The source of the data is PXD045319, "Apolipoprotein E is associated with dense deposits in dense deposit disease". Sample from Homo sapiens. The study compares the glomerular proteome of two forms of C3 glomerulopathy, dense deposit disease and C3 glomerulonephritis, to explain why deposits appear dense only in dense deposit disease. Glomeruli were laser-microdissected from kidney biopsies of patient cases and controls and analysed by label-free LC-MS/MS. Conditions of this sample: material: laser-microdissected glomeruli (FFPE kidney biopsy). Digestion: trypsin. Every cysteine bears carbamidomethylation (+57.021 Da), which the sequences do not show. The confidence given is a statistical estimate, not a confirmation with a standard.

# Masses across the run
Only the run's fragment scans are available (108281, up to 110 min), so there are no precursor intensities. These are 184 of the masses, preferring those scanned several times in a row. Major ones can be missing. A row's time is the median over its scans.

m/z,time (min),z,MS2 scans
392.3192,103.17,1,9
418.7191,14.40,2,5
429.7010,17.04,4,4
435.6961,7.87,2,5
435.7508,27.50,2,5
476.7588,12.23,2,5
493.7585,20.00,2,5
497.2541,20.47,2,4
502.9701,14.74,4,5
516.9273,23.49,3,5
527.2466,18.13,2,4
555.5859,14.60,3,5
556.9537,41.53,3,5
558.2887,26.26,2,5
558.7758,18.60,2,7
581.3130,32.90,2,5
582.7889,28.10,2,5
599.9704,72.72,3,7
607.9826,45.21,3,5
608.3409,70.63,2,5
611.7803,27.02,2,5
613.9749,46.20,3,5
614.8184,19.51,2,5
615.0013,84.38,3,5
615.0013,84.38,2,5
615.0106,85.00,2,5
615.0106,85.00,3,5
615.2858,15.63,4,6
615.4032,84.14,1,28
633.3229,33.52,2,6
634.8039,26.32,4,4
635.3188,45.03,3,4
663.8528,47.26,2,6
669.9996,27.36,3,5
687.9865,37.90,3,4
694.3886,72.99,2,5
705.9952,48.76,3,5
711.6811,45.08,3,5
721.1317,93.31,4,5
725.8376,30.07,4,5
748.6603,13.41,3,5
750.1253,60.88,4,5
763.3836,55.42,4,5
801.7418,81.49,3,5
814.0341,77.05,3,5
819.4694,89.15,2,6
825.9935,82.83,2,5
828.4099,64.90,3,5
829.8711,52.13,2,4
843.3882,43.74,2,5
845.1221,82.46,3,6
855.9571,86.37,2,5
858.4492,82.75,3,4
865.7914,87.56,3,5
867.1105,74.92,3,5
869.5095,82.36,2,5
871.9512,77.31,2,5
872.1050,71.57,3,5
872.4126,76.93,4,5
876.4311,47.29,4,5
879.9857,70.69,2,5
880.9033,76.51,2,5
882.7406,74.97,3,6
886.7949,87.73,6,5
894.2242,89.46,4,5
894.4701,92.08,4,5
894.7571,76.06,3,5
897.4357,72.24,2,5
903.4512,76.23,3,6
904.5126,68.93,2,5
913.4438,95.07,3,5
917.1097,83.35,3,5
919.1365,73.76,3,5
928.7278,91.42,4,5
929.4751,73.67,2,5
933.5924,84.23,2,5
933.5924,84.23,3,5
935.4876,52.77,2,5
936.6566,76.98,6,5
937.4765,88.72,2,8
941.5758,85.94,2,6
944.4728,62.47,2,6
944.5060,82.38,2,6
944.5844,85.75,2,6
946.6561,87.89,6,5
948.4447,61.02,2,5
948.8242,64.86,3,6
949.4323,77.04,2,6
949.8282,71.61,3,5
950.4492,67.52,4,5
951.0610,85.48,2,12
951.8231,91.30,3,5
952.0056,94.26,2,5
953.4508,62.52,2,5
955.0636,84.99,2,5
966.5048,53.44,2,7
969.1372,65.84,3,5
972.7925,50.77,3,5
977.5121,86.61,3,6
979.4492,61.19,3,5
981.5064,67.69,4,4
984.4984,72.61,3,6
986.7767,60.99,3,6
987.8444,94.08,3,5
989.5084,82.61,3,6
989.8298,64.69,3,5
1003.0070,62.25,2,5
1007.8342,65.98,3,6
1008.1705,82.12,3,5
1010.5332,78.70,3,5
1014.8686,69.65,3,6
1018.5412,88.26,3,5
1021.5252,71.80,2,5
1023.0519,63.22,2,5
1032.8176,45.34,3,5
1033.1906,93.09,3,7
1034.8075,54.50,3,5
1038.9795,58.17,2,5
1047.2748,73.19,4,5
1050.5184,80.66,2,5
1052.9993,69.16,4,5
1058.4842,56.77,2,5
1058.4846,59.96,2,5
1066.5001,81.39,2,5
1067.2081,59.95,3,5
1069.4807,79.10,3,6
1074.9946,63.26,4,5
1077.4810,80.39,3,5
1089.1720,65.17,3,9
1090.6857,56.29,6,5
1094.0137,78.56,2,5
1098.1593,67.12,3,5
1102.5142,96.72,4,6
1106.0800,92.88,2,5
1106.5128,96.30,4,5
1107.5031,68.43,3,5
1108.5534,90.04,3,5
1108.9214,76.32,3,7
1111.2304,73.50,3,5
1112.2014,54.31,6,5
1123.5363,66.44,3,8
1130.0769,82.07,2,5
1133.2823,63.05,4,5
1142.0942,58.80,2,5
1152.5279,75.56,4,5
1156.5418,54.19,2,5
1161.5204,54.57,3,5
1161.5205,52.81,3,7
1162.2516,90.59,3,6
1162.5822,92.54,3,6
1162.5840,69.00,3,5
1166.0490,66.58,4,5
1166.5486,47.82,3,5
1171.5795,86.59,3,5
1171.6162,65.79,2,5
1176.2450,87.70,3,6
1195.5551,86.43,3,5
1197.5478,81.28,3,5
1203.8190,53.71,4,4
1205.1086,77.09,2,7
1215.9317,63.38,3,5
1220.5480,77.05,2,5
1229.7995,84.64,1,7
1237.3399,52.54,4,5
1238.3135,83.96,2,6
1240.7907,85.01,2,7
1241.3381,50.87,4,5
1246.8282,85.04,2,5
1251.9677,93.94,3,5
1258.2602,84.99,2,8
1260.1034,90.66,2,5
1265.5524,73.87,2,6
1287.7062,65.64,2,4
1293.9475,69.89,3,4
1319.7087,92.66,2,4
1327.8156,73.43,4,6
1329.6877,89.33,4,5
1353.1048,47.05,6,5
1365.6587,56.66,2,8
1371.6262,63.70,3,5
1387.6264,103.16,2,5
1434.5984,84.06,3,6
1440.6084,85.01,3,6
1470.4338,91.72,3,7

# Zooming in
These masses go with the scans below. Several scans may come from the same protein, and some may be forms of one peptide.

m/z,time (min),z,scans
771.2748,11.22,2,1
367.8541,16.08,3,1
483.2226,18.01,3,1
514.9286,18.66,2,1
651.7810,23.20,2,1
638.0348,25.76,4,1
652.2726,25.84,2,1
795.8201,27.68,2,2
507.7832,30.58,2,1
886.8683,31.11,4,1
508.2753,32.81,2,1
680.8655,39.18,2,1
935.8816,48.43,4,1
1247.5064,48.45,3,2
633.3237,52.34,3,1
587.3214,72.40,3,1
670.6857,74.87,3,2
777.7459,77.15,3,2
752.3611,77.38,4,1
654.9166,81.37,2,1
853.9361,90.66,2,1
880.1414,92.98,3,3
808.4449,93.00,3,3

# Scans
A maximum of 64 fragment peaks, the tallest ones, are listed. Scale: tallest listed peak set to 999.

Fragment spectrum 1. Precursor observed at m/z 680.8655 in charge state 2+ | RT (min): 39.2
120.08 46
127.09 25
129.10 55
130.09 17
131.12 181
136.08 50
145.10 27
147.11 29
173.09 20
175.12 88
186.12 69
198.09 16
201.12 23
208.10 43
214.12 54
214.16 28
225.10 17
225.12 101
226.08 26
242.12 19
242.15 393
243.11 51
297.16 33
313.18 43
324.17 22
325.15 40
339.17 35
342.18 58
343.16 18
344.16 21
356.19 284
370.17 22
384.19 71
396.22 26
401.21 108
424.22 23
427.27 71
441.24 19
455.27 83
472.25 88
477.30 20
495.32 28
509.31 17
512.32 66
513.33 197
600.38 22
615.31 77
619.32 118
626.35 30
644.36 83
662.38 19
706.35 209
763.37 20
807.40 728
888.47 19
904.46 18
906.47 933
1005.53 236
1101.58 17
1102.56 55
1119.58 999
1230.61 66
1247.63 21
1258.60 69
Fragment matches:
y1 175.12
y3 401.21
y4 472.25
y5 619.32
y6 706.35
y7 807.40
y8 906.47
y9 1005.53
y10 1119.58
y11 1247.63
b2 242.15
b3 356.19
y3-NH3 384.19
y10-NH3 1102.56
y11-NH3 1230.61
y11-H2O++ 615.31
b2-NH3 225.12
b3-NH3 339.17
a2 214.16
int. NV-CO 186.12
int. VT 201.12
int. NV 214.12
int. QN 243.11
int. NVV 313.18
int. QNV 342.18
imm. F 120.08
Possible peptides:
1. IQNVVTSFAPQ[+0.9840]R, probability 0.95

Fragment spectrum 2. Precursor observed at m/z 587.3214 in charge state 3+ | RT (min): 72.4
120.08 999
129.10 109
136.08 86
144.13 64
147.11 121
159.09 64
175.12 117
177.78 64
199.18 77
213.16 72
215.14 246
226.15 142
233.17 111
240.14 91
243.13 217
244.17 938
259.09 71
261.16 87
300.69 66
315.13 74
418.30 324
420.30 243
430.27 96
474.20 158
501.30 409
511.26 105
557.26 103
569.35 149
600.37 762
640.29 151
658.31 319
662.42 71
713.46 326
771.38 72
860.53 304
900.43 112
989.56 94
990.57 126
Fragment matches:
y1 147.11
y2 244.17
y4 430.27
y5 501.30
y6 600.37
y6++ 300.69
y7 713.46
y8 860.53
y9 989.56
b2 243.13
b5 557.26
b6 658.31
b7 771.38
b8 900.43
y1-H2O 129.10
y2-H2O 226.15
b6-H2O 640.29
a2 215.14
int. LV 213.16
int. FL-CO 233.17
int. Q[+0.9840]E 259.09
int. FL 261.16
imm. F 120.08
Possible peptides:
1. LQ[+0.9840]EGQTLEFLVASVPK, probability 0.98

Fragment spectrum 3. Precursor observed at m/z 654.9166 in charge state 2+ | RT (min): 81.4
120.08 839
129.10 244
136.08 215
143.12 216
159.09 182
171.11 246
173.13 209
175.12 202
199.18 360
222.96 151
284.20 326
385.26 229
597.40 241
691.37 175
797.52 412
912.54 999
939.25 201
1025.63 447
Fragment matches:
y1 175.12
y3 385.26
y5 597.40
y7 797.52
y8 912.54
y9 1025.63
b2 171.11
b3 284.20
a2 143.12
Possible peptides:
1. GLLIDSLVLLPR, probability 0.99

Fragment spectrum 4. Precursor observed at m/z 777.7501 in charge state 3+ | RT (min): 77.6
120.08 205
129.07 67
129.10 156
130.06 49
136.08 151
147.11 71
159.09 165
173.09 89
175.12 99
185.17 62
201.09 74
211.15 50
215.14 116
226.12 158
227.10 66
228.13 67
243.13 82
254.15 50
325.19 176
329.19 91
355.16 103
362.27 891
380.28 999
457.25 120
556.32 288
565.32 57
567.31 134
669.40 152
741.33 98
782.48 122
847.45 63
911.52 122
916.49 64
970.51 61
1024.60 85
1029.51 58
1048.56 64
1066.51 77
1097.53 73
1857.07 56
Fragment matches:
y2 173.09
y3 329.19
y4 457.25
y5 556.32
y6 669.40
y7 782.48
y8 911.52
y9 1024.60
b2 243.13
b5 567.31
a2 215.14
int. PQV 325.19
int. EPQ 355.16
imm. W 159.09
Possible peptides:
1. LEPQVPEQWAELELIVQRPG, probability 0.99

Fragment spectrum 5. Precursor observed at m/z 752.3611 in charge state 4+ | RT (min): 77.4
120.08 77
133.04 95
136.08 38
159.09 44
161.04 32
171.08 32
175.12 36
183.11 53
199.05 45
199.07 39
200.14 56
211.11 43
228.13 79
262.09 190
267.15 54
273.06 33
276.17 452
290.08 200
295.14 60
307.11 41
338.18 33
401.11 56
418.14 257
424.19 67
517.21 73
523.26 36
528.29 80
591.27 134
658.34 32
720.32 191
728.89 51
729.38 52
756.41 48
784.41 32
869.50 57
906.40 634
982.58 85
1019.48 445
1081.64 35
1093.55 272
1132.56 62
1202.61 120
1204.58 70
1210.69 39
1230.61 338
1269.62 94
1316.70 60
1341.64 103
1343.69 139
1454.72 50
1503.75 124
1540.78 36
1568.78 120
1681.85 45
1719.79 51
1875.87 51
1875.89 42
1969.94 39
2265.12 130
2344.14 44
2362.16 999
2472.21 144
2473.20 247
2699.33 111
Fragment matches:
y1 175.12
y2 276.17
y5 591.27
y6 720.32
y7 906.40
y8 1019.48
y9 1132.56
y10 1269.62
y18 2265.12
y19 2362.16
b2 290.08
b3 418.14
b4 517.21
y19-H2O 2344.14
y20-H2O 2472.21
y20-NH3 2473.20
y22-H2O 2699.33
b3-NH3 401.11
b14-H2O 1719.79
b16-H2O 1969.94
a1 133.04
a2 262.09
int. QV-CO 200.14
int. QV 228.13
imm. F 120.08
imm. Y 136.08
imm. W 159.09
Possible peptides:
1. CEQVQPGYFRPFLDHLIWEAEDTR, probability 0.99

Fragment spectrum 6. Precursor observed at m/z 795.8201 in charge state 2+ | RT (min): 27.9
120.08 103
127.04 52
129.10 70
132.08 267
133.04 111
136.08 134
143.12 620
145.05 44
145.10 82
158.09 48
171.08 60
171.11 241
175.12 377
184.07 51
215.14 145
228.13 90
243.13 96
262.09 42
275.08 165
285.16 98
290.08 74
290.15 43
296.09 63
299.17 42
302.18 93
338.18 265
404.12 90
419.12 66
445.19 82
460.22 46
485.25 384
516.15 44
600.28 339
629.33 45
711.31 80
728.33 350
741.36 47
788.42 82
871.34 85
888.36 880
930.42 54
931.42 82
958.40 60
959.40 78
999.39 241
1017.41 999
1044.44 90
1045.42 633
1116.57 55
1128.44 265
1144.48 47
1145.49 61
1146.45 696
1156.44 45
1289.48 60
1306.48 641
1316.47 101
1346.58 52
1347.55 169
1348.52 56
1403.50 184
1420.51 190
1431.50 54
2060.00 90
Fragment matches:
y1 175.12
y2 338.18
y3 485.25
y4 600.28
y5 728.33
y6 888.36
y7 1017.41
y8 1146.45
y9 1306.48
y10 1420.51
b2 171.11
b3 285.16
b4 445.19
y1-NH3 158.09
y5-NH3 711.31
y6-NH3 871.34
y7-H2O 999.39
y8-H2O 1128.44
y10-NH3 1403.50
a2 143.12
int. LN 228.13
int. CE-CO 262.09
int. NC 275.08
int. CE 290.08
int. NCE 404.12
int. CEQ[+0.9840] 419.12
imm. F 120.08
imm. C(cam) 133.04
imm. Y 136.08
Possible peptides:
1. GLNCEQ[+0.9840]CQDFYR, probability 0.99

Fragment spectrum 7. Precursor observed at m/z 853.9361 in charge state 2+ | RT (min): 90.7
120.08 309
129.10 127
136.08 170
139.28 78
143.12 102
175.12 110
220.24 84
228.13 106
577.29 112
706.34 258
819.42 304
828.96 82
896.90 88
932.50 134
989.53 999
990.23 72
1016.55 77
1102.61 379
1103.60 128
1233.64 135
Fragment matches:
y1 175.12
y5 577.29
y6 706.34
y7 819.42
y8 932.50
y9 989.53
y10 1102.61
y11 1233.64
Possible peptides:
1. GSLDTMLGLLQ[+0.9840]SDLSR, probability 0.98

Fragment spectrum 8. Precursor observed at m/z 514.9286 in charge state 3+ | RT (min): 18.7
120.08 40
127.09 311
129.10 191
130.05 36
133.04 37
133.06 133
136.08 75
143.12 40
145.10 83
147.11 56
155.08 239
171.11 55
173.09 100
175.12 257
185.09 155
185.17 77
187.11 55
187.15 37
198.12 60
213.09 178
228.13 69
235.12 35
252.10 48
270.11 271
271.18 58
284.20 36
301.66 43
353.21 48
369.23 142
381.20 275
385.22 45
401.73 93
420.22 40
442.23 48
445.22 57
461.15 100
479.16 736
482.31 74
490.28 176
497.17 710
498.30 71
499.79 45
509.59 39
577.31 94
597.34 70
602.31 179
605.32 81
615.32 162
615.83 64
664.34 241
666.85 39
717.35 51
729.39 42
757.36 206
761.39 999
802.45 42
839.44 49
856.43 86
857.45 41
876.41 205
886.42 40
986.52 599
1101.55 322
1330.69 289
Fragment matches:
y1 175.12
y5 602.31
y5++ 301.66
y8 986.52
y9 1101.55
y10++ 615.32
y11 1330.69
b2 213.09
b4 442.23
a2 185.09
int. DLR 385.22
imm. C(cam) 133.04
Possible peptides:
1. DPTKDLRDPAVCR, probability 0.99
Probably co-isolated: TAVCDIPPR (2+), giving b2 173.09, y3 369.23, y4 482.31, y5 597.34, y6 757.36, y7 856.43

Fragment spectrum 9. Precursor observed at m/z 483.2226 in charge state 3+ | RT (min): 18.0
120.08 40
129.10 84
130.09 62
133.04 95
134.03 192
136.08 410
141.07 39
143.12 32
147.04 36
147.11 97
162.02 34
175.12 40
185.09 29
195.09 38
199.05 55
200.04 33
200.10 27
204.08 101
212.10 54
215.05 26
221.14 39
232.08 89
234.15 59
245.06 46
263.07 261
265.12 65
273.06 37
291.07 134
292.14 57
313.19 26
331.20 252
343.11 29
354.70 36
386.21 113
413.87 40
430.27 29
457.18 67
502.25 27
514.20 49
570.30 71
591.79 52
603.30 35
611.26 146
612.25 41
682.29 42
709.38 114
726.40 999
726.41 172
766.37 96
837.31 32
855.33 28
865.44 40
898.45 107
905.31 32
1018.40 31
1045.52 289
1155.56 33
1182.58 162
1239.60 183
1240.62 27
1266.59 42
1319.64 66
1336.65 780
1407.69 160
Fragment matches:
y1 147.11
y2 234.15
y3 331.20
y4 430.27
y10 1155.56
b7 905.31
b8 1018.40
y1-H2O 129.10
y1-NH3 130.09
y3-H2O 313.19
y11-H2O 1266.59
a2 265.12
imm. C(cam) 133.04
imm. Y 136.08
Possible peptides:
1. YQ[+0.9840]CHEEGLVPSK, probability 0.90

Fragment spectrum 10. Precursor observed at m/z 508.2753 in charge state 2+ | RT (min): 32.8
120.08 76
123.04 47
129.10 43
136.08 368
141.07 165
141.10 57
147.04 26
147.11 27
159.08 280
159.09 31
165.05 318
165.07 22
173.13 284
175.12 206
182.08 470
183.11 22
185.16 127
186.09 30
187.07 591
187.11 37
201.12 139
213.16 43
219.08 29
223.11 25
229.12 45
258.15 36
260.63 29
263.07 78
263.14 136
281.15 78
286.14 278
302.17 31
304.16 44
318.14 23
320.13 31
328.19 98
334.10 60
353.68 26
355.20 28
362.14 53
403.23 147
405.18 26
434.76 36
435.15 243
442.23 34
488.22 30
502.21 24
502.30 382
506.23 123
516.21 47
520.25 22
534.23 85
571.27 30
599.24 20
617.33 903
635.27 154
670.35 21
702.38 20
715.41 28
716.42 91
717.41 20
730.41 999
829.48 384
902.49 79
Fragment matches:
y1 175.12
y2 304.16
y3 403.23
y4 502.30
y5 617.33
y6 730.41
y7 829.48
b2 187.07
b3 286.14
a2 159.08
a3 258.15
int. VL-CO 185.16
int. Q[+0.9840]V-CO 201.12
int. VL 213.16
int. Q[+0.9840]V 229.12
int. VLD 328.19
Possible peptides:
1. GQ[+0.9840]VLDVVER, probability 0.98

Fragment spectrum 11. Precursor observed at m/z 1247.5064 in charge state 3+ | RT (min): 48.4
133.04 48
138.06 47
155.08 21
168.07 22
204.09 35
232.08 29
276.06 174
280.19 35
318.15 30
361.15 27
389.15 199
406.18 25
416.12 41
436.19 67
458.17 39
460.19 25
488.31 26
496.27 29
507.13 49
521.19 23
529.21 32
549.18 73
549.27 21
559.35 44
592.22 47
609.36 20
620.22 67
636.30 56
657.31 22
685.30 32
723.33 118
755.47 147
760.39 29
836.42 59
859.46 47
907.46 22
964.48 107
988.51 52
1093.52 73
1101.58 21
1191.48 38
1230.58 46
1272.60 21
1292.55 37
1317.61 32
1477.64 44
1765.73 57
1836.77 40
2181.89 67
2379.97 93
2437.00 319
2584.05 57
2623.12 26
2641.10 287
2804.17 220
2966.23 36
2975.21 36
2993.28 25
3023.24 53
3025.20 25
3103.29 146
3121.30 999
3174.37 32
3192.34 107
Fragment matches:
y3 436.19
y4 549.27
y5 636.30
y6 723.33
y7 836.42
y8 907.46
y9 964.48
y10 1093.52
y11 1230.58
y12 1317.61
y13 1477.64
y15 1765.73
y16 1836.77
y19 2181.89
y21 2379.97
y22 2437.00
y23 2584.05
y23++ 1292.55
y24 2641.10
y25 2804.17
y28 3121.30
y29 3192.34
b2 276.06
b3 389.15
b4 549.18
b5 620.22
y28-H2O 3103.29
a1 133.04
a3 361.15
a4 521.19
int. PG 155.08
int. CA 232.08
int. PGY 318.15
int. DLCA 460.19
int. PGYYGF 685.30
Possible peptides:
1. CDLCAPGYYGFGPTGCQACQCSHEGALSSLCEK, probability 0.99

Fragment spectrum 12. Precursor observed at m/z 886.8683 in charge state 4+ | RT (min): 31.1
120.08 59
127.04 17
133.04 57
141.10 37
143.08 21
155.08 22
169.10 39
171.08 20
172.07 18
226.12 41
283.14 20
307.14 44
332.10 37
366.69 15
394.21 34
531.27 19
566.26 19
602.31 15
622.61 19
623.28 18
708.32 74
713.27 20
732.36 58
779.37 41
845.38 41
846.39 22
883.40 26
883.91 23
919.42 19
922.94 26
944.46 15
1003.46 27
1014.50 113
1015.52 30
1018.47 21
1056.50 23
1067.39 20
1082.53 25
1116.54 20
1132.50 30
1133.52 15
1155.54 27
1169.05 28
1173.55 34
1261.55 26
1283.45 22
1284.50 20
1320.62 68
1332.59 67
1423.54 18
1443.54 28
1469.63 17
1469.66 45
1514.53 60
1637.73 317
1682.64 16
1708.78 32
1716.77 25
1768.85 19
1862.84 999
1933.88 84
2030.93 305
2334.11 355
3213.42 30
Fragment matches:
y2 307.14
y6 708.32
y7 845.38
y10 1132.50
y11 1261.55
y12 1332.59
y13 1469.63
y15 1637.73
y16 1708.78
y17++ 883.40
y18 1862.84
y19 1933.88
y20 2030.93
b2 172.07
b3 332.10
b9 1067.39
b11 1283.45
b13 1514.53
b15 1682.64
int. AP-CO 141.10
int. PG 155.08
int. AP 169.10
int. APG 226.12
int. PAPGA 394.21
int. PGAPAH 531.27
imm. F 120.08
imm. C(cam) 133.04
Possible peptides:
1. GNCFCYGHASECAPAPGAPAHAEGMVHGACICK, probability 0.99

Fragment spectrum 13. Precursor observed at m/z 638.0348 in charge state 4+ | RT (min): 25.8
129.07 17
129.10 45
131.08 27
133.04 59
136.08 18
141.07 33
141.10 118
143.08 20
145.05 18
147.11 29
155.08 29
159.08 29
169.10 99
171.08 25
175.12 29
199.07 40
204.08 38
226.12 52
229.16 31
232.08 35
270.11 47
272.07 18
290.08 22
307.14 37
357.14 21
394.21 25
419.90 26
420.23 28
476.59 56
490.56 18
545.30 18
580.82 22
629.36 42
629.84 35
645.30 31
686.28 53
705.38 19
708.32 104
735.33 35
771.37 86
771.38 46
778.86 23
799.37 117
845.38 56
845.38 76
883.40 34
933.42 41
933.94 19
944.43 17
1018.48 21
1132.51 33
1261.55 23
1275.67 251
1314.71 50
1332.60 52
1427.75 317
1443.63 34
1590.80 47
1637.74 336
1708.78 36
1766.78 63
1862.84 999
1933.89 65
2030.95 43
Compared with scan 12, this peptide measures about 995.33 Da lighter. Shared peaks include scan 12's y11, y12, y15, y16, y17++, y18, y19 and y20.
Fragment matches:
y1 147.11
y2 307.14
y3 420.23
y6 708.32
y7 845.38
y8 944.43
y10 1132.51
y11 1261.55
y12 1332.60
y13++ 735.33
y13+++ 490.56
y15 1637.74
y16 1708.78
y17++ 883.40
y18 1862.84
y19 1933.89
y19+++ 645.30
y20 2030.95
b2 159.08
y1-H2O 129.10
b2-H2O 141.07
b3-H2O 270.11
a2 131.08
int. GA 129.07
int. AP-CO 141.10
int. PG 155.08
int. AP 169.10
int. CA-CO 204.08
int. APG 226.12
int. CA 232.08
int. EC-H2O 272.07
int. EC 290.08
int. PAPGA 394.21
imm. C(cam) 133.04
Possible peptides:
1. ASECAPAPGAPAHAEGMVHGACICK, probability 0.99

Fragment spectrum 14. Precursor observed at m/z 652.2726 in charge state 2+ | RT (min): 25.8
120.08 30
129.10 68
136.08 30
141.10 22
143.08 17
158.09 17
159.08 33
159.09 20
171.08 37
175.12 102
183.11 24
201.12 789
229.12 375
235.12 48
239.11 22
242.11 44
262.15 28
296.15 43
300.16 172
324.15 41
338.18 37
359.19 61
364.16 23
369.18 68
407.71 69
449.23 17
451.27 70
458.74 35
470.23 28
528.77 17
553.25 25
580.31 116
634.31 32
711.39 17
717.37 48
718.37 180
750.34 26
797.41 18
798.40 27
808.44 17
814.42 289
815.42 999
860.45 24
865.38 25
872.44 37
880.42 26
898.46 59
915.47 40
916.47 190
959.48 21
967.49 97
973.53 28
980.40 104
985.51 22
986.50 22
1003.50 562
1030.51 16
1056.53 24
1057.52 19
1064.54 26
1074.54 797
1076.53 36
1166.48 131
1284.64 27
Fragment matches: none made
Possible peptides: no peptide assigned

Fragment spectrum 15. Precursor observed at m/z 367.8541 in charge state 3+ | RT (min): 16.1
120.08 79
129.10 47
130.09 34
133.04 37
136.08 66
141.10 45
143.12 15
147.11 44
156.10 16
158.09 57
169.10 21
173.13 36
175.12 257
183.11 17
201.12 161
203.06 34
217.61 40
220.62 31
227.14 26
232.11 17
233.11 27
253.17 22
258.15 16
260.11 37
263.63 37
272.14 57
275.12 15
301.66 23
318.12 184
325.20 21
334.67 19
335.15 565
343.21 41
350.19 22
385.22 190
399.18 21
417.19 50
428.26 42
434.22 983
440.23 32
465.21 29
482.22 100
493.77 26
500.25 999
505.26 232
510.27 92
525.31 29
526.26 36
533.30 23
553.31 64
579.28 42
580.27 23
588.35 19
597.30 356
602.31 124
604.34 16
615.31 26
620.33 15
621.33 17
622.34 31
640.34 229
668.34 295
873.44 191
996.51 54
Relative to scan 8, the neutral mass is about 441.22 Da lighter. The peaks in common include that scan's y1, y5 and y5++.
Fragment matches:
y1 175.12
y2 335.15
y3 434.22
y3++ 217.61
y4 505.26
y5 602.31
y5++ 301.66
y7 873.44
y8++ 493.77
b3 385.22
b4 500.25
b5 597.30
b6 668.34
b6++ 334.67
y1-NH3 158.09
y2-NH3 318.12
y3-NH3 417.19
b5-H2O 579.28
b5-NH3 580.27
a2 201.12
a6 640.34
int. PA-CO 141.10
int. PA 169.10
int. VC-CO 232.11
int. VC 260.11
int. RD 272.14
int. RDPA 440.23
imm. C(cam) 133.04
Possible peptides:
1. DLRDPAVCR, probability 0.99

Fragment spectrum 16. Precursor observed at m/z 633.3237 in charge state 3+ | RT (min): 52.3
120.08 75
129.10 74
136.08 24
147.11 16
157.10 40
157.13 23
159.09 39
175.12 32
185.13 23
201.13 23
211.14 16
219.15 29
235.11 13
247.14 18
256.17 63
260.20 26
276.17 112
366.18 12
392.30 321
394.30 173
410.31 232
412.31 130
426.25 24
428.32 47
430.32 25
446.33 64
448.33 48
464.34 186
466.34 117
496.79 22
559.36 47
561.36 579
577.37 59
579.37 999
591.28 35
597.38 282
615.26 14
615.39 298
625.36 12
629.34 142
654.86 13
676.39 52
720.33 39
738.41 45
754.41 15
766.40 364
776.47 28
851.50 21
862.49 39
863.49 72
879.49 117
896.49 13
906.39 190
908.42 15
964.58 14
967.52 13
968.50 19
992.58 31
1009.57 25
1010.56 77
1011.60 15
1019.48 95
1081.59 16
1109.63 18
Against scan 5, the neutral mass is about 1108.47 Da lighter. The peaks in common include scan 5's y1, y2, y5, y6, y7 and y8.
Fragment matches:
y1 175.12
y2 276.17
y5 591.28
y6 720.33
y7 906.39
y8 1019.48
b5 629.34
b6 766.40
b7 879.49
b8 992.58
b8++ 496.79
a7 851.50
a8 964.58
int. LDH 366.18
imm. F 120.08
imm. W 159.09
Possible peptides:
1. RPFLDHLIWEAEDTR, probability 0.99

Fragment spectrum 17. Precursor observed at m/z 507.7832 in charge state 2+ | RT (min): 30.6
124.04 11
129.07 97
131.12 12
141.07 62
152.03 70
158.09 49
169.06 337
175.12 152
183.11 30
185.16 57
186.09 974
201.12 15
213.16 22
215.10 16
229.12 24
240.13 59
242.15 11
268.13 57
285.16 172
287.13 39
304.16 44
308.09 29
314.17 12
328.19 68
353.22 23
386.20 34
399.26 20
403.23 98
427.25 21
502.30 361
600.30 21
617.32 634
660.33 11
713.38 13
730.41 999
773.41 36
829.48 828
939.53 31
Relative to scan 10, this peptide measures about 0.98 Da lighter. Shared peaks include that scan's y1, y2, y3, y4, y5, y6 and y7. Moved by the same mass: scan 10's b2 to 186.09, b3 to 285.16.
Fragment matches:
y1 175.12
y2 304.16
y3 403.23
y4 502.30
y5 617.32
y6 730.41
y7 829.48
b2 186.09
b3 285.16
y2-NH3 287.13
y3-NH3 386.20
y5-NH3 600.30
y6-NH3 713.38
y8-H2O 939.53
b2-NH3 169.06
b3-NH3 268.13
a2 158.09
int. VL-CO 185.16
int. LD-CO 201.12
int. VL 213.16
int. DV 215.10
int. LD 229.12
int. DVV 314.17
int. VLD 328.19
int. VLDV 427.25
Possible peptides:
1. GQVLDVVER, probability 0.99

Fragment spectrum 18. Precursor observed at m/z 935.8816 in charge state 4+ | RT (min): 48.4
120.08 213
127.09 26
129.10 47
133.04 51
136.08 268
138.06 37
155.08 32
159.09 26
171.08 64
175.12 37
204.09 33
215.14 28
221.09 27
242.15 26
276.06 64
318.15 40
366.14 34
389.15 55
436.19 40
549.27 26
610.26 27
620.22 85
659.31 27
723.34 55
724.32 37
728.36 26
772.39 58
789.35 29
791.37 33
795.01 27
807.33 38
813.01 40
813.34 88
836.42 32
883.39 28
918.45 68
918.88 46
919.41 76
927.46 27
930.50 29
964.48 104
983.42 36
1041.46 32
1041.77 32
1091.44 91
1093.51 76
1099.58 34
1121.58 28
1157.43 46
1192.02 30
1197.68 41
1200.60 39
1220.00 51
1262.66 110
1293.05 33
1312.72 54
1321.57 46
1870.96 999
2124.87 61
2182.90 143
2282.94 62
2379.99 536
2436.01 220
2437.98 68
Same neutral mass as scan 11, in a different charge state and at about the same time. Recurring here: scan 11's b5, y3, y4, y6, y7, y9, y10 and y21.
Fragment matches:
y3 436.19
y4 549.27
y6 723.34
y7 836.42
y9 964.48
y10 1093.51
y12++ 659.31
y16++ 918.88
y18 2124.87
y19++ 1091.44
y20 2282.94
y21 2379.99
y22+++ 813.01
b2 276.06
b3 389.15
b5 620.22
b10 1157.43
y1-H2O 129.10
a1 133.04
int. GAL 242.15
int. PGY 318.15
imm. F 120.08
imm. Y 136.08
Possible peptides:
1. CDLCAPGYYGFGPTGCQACQCSHEGALSSLCEK, probability 0.99

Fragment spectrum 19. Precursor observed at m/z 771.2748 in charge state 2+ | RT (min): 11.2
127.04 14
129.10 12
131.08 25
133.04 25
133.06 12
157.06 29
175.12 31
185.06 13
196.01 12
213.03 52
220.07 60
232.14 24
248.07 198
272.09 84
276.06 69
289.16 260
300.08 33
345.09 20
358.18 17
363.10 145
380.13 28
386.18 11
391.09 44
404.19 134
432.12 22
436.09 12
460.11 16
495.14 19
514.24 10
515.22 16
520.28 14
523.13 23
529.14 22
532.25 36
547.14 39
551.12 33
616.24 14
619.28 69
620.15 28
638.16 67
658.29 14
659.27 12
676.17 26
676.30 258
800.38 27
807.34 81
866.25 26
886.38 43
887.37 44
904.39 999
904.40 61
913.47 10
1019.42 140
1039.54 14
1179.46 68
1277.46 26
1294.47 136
Fragment matches:
y1 175.12
y2 232.14
y3 289.16
y4 404.19
y5 532.25
y6 619.28
y7 676.30
y8 807.34
y9 904.39
y10 1019.42
y11 1179.46
y12 1294.47
b2 248.07
b3 363.10
b4 523.13
b5 638.16
b7 866.25
y4-H2O 386.18
y5-H2O 514.24
y5-NH3 515.22
y7-H2O 658.29
y7-NH3 659.27
y9-H2O 886.38
y9-NH3 887.37
y12-NH3 1277.46
b3-H2O 345.09
b5-H2O 620.15
a2 220.07
int. CD 276.06
int. DCD 391.09
int. CDC 436.09
int. CDCD 551.12
int. PMGSQD 616.24
imm. C(cam) 133.04
Possible peptides:
1. SCDCDPMGSQDGGR, probability 0.99

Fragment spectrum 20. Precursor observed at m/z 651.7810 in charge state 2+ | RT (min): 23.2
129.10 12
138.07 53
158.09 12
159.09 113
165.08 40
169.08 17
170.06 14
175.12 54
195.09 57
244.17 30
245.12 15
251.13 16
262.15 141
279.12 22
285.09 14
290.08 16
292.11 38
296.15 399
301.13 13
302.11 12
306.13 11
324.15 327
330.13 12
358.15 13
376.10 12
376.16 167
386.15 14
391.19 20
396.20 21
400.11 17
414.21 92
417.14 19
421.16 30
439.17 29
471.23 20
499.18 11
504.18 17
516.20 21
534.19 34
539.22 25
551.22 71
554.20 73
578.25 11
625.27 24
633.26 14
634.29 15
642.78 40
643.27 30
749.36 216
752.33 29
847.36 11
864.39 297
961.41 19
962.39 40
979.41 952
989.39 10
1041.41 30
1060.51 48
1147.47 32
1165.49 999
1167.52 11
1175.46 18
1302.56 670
Fragment matches:
y1 175.12
y2 262.15
y3 391.19
y4 551.22
y6 749.36
y7 864.39
y8 979.41
y9 1165.49
b2 324.15
b3 439.17
b4 554.20
b6 752.33
b8 1041.41
y1-NH3 158.09
y2-NH3 245.12
y4-NH3 534.19
y5-NH3 633.26
y7-NH3 847.36
y8-H2O 961.41
y8-NH3 962.39
b2-H2O 306.13
b3-H2O 421.16
a2 296.15
precursor-H2O++ 642.78
precursor-NH3++ 643.27
precursor 1302.56
int. CE 290.08
int. WD 302.11
int. DDV 330.13
int. WDD 417.14
imm. W 159.09
Possible peptides:
1. HWDDVVCESR, probability 0.99

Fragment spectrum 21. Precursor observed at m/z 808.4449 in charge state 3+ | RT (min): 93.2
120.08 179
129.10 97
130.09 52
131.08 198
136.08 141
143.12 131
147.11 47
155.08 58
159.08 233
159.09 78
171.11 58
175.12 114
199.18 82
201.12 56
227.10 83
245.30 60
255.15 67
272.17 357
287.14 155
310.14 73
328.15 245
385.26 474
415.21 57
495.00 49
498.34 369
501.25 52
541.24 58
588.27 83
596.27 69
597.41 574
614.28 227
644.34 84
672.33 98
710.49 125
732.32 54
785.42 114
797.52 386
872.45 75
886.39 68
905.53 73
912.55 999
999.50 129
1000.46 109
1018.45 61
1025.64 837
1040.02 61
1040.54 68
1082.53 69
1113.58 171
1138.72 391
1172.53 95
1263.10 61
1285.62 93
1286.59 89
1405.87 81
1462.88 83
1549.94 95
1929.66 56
Against scan 3, this peptide measures about 1114.49 Da heavier. Recurring here: scan 3's y1, y3, y5, y7, y8 and y9. Shifted by that mass: that scan's b2 to 1285.62 (b13 here).
Fragment matches:
y1 175.12
y2 272.17
y3 385.26
y4 498.34
y5 597.41
y6 710.49
y7 797.52
y8 912.55
y9 1025.64
y10 1138.72
y13 1405.87
y15 1549.94
y17++ 905.53
b2 159.08
b3 287.14
b6 614.28
b10 1018.45
b12 1172.53
b13 1285.62
y2-NH3 255.15
b6-H2O 596.27
a2 131.08
int. GL-CO 143.12
int. GP 155.08
int. GL 171.11
int. SL 201.12
int. PE 227.10
int. PET-H2O 310.14
int. PET 328.15
int. PETPY 588.27
imm. Y 136.08
Possible peptides:
1. SAQPETPYSGPGLLIDSLVLLPR, probability 0.99

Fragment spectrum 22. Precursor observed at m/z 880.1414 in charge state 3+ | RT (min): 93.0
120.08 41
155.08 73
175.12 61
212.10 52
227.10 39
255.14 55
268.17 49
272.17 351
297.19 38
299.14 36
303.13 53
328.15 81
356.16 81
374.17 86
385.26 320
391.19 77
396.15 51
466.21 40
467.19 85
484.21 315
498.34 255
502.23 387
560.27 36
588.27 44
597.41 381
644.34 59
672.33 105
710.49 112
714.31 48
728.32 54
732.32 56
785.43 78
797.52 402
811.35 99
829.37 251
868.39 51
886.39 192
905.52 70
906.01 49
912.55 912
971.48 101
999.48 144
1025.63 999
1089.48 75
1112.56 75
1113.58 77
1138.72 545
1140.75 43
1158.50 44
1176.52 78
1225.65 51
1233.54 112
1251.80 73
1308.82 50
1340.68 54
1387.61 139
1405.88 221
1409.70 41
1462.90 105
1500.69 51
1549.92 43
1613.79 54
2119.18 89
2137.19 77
Against scan 21, the neutral mass is about 215.09 Da heavier. The peaks in common include that scan's y6, y7, y8, y9, y10, y13, y15 and y17++. Shifted by that mass: scan 21's b2 to 374.17 (b5 here), b3 to 502.23 (b6 here), b6 to 829.37 (b9 here), b10 to 1233.54 (b13 here), b12 to 1387.61 (b15 here).
Fragment matches:
y1 175.12
y2 272.17
y3 385.26
y4 498.34
y5 597.41
y6 710.49
y7 797.52
y8 912.55
y9 1025.63
y10 1138.72
y11 1251.80
y12 1308.82
y13 1405.88
y14 1462.90
y15 1549.92
y17++ 905.52
y20 2137.19
b4 303.13
b5 374.17
b6 502.23
b8 728.32
b9 829.37
b11 1089.48
b12 1176.52
b13 1233.54
b15 1387.61
b16 1500.69
b17 1613.79
y2-NH3 255.14
y20-H2O 2119.18
b5-H2O 356.16
b6-H2O 484.21
b9-H2O 811.35
b12-H2O 1158.50
int. GP 155.08
int. GPG 212.10
int. PE 227.10
int. PGL 268.17
int. SGPG 299.14
int. PET 328.15
int. PETPY 588.27
Possible peptides:
1. TGGSAQPETPYSGPGLLIDSLVLLPR, probability 0.99

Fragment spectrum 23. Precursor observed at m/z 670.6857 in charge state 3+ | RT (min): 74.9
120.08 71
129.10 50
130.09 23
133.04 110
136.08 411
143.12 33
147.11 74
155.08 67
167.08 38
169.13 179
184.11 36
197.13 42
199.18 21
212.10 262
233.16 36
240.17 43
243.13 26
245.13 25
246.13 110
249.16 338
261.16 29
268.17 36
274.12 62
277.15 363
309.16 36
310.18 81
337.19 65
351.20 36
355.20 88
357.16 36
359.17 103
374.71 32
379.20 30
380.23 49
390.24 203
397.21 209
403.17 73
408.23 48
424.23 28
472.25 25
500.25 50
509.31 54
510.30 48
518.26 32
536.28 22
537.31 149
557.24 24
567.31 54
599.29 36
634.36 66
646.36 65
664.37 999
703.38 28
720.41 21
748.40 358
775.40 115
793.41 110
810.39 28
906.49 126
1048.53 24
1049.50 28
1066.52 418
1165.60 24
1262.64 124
Fragment matches:
y1 147.11
y2 310.18
y3 397.21
y4 510.30
y5 567.31
y6 664.37
y7 793.41
y8 906.49
y9 1066.52
y10 1165.60
y11 1262.64
b2 277.15
b3 390.24
b4 537.31
b5 634.36
b6 748.40
y1-H2O 129.10
y1-NH3 130.09
y3-H2O 379.20
y6-H2O 646.36
y7-H2O 775.40
y9-NH3 1049.50
a2 249.16
a4 509.31
a6 720.41
int. PG 155.08
int. PV-CO 169.13
int. PN-CO 184.11
int. PV 197.13
int. PN 212.10
int. IF-CO 233.16
int. LE 243.13
int. FP 245.13
int. CL-CO 246.13
int. IF 261.16
int. PGI 268.17
int. CL 274.12
int. PNP 309.16
int. PGIS 355.20
int. PVC 357.16
int. FPN 359.17
int. PNPV 408.23
int. IFPN 472.25
int. PGISY 518.26
int. PVCLE 599.29
imm. F 120.08
imm. C(cam) 133.04
imm. Y 136.08
Possible peptides:
1. YLIFPNPVCLEPGISYK, probability 0.99

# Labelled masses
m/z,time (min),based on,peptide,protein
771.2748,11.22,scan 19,SCDCDPMGSQDGGR,LAMB2
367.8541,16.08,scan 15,DLRDPAVCR,LAMB2
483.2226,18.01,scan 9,YQ[+0.9840]CHEEGLVPSK,LAMB2
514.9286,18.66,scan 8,DPTKDLRDPAVCR,LAMB2
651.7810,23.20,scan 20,HWDDVVCESR,LAMB2
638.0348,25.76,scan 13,ASECAPAPGAPAHAEGMVHGACICK,LAMB2
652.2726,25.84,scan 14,unknown,-
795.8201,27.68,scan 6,GLNCEQ[+0.9840]CQDFYR,LAMB2
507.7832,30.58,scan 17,GQVLDVVER,LAMB2
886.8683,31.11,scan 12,GNCFCYGHASECAPAPGAPAHAEGMVHGACICK,LAMB2
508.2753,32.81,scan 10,GQ[+0.9840]VLDVVER,LAMB2
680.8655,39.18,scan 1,IQNVVTSFAPQ[+0.9840]R,LAMB2
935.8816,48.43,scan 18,CDLCAPGYYGFGPTGCQACQCSHEGALSSLCEK,LAMB2
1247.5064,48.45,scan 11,CDLCAPGYYGFGPTGCQACQCSHEGALSSLCEK,LAMB2
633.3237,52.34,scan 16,RPFLDHLIWEAEDTR,LAMB2
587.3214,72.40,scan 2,LQ[+0.9840]EGQTLEFLVASVPK,LAMB2
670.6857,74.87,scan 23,YLIFPNPVCLEPGISYK,LAMB2
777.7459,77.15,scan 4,LEPQVPEQWAELELIVQRPG,LAMB2
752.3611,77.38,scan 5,CEQVQPGYFRPFLDHLIWEAEDTR,LAMB2
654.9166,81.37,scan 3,GLLIDSLVLLPR,LAMB2
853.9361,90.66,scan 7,GSLDTMLGLLQ[+0.9840]SDLSR,TGFB1I1
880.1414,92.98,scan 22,TGGSAQPETPYSGPGLLIDSLVLLPR,LAMB2
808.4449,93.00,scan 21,SAQPETPYSGPGLLIDSLVLLPR,LAMB2

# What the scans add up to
- Scans 1, 2, 3, 4, 5, 6, 8, 9, 10, 11, 12, 13, 15, 16, 17, 18, 19, 20, 21, 22 and 23: 19 peptides of Laminin subunit beta-2 (LAMB2, P55268). These scans cover residues 108-119, 196-205, 281-313, 318-329, 396-422, 552-584, 602-617, 627-646, 674-690, 698-723, 747-758 and 813-845 of its 1798 residues.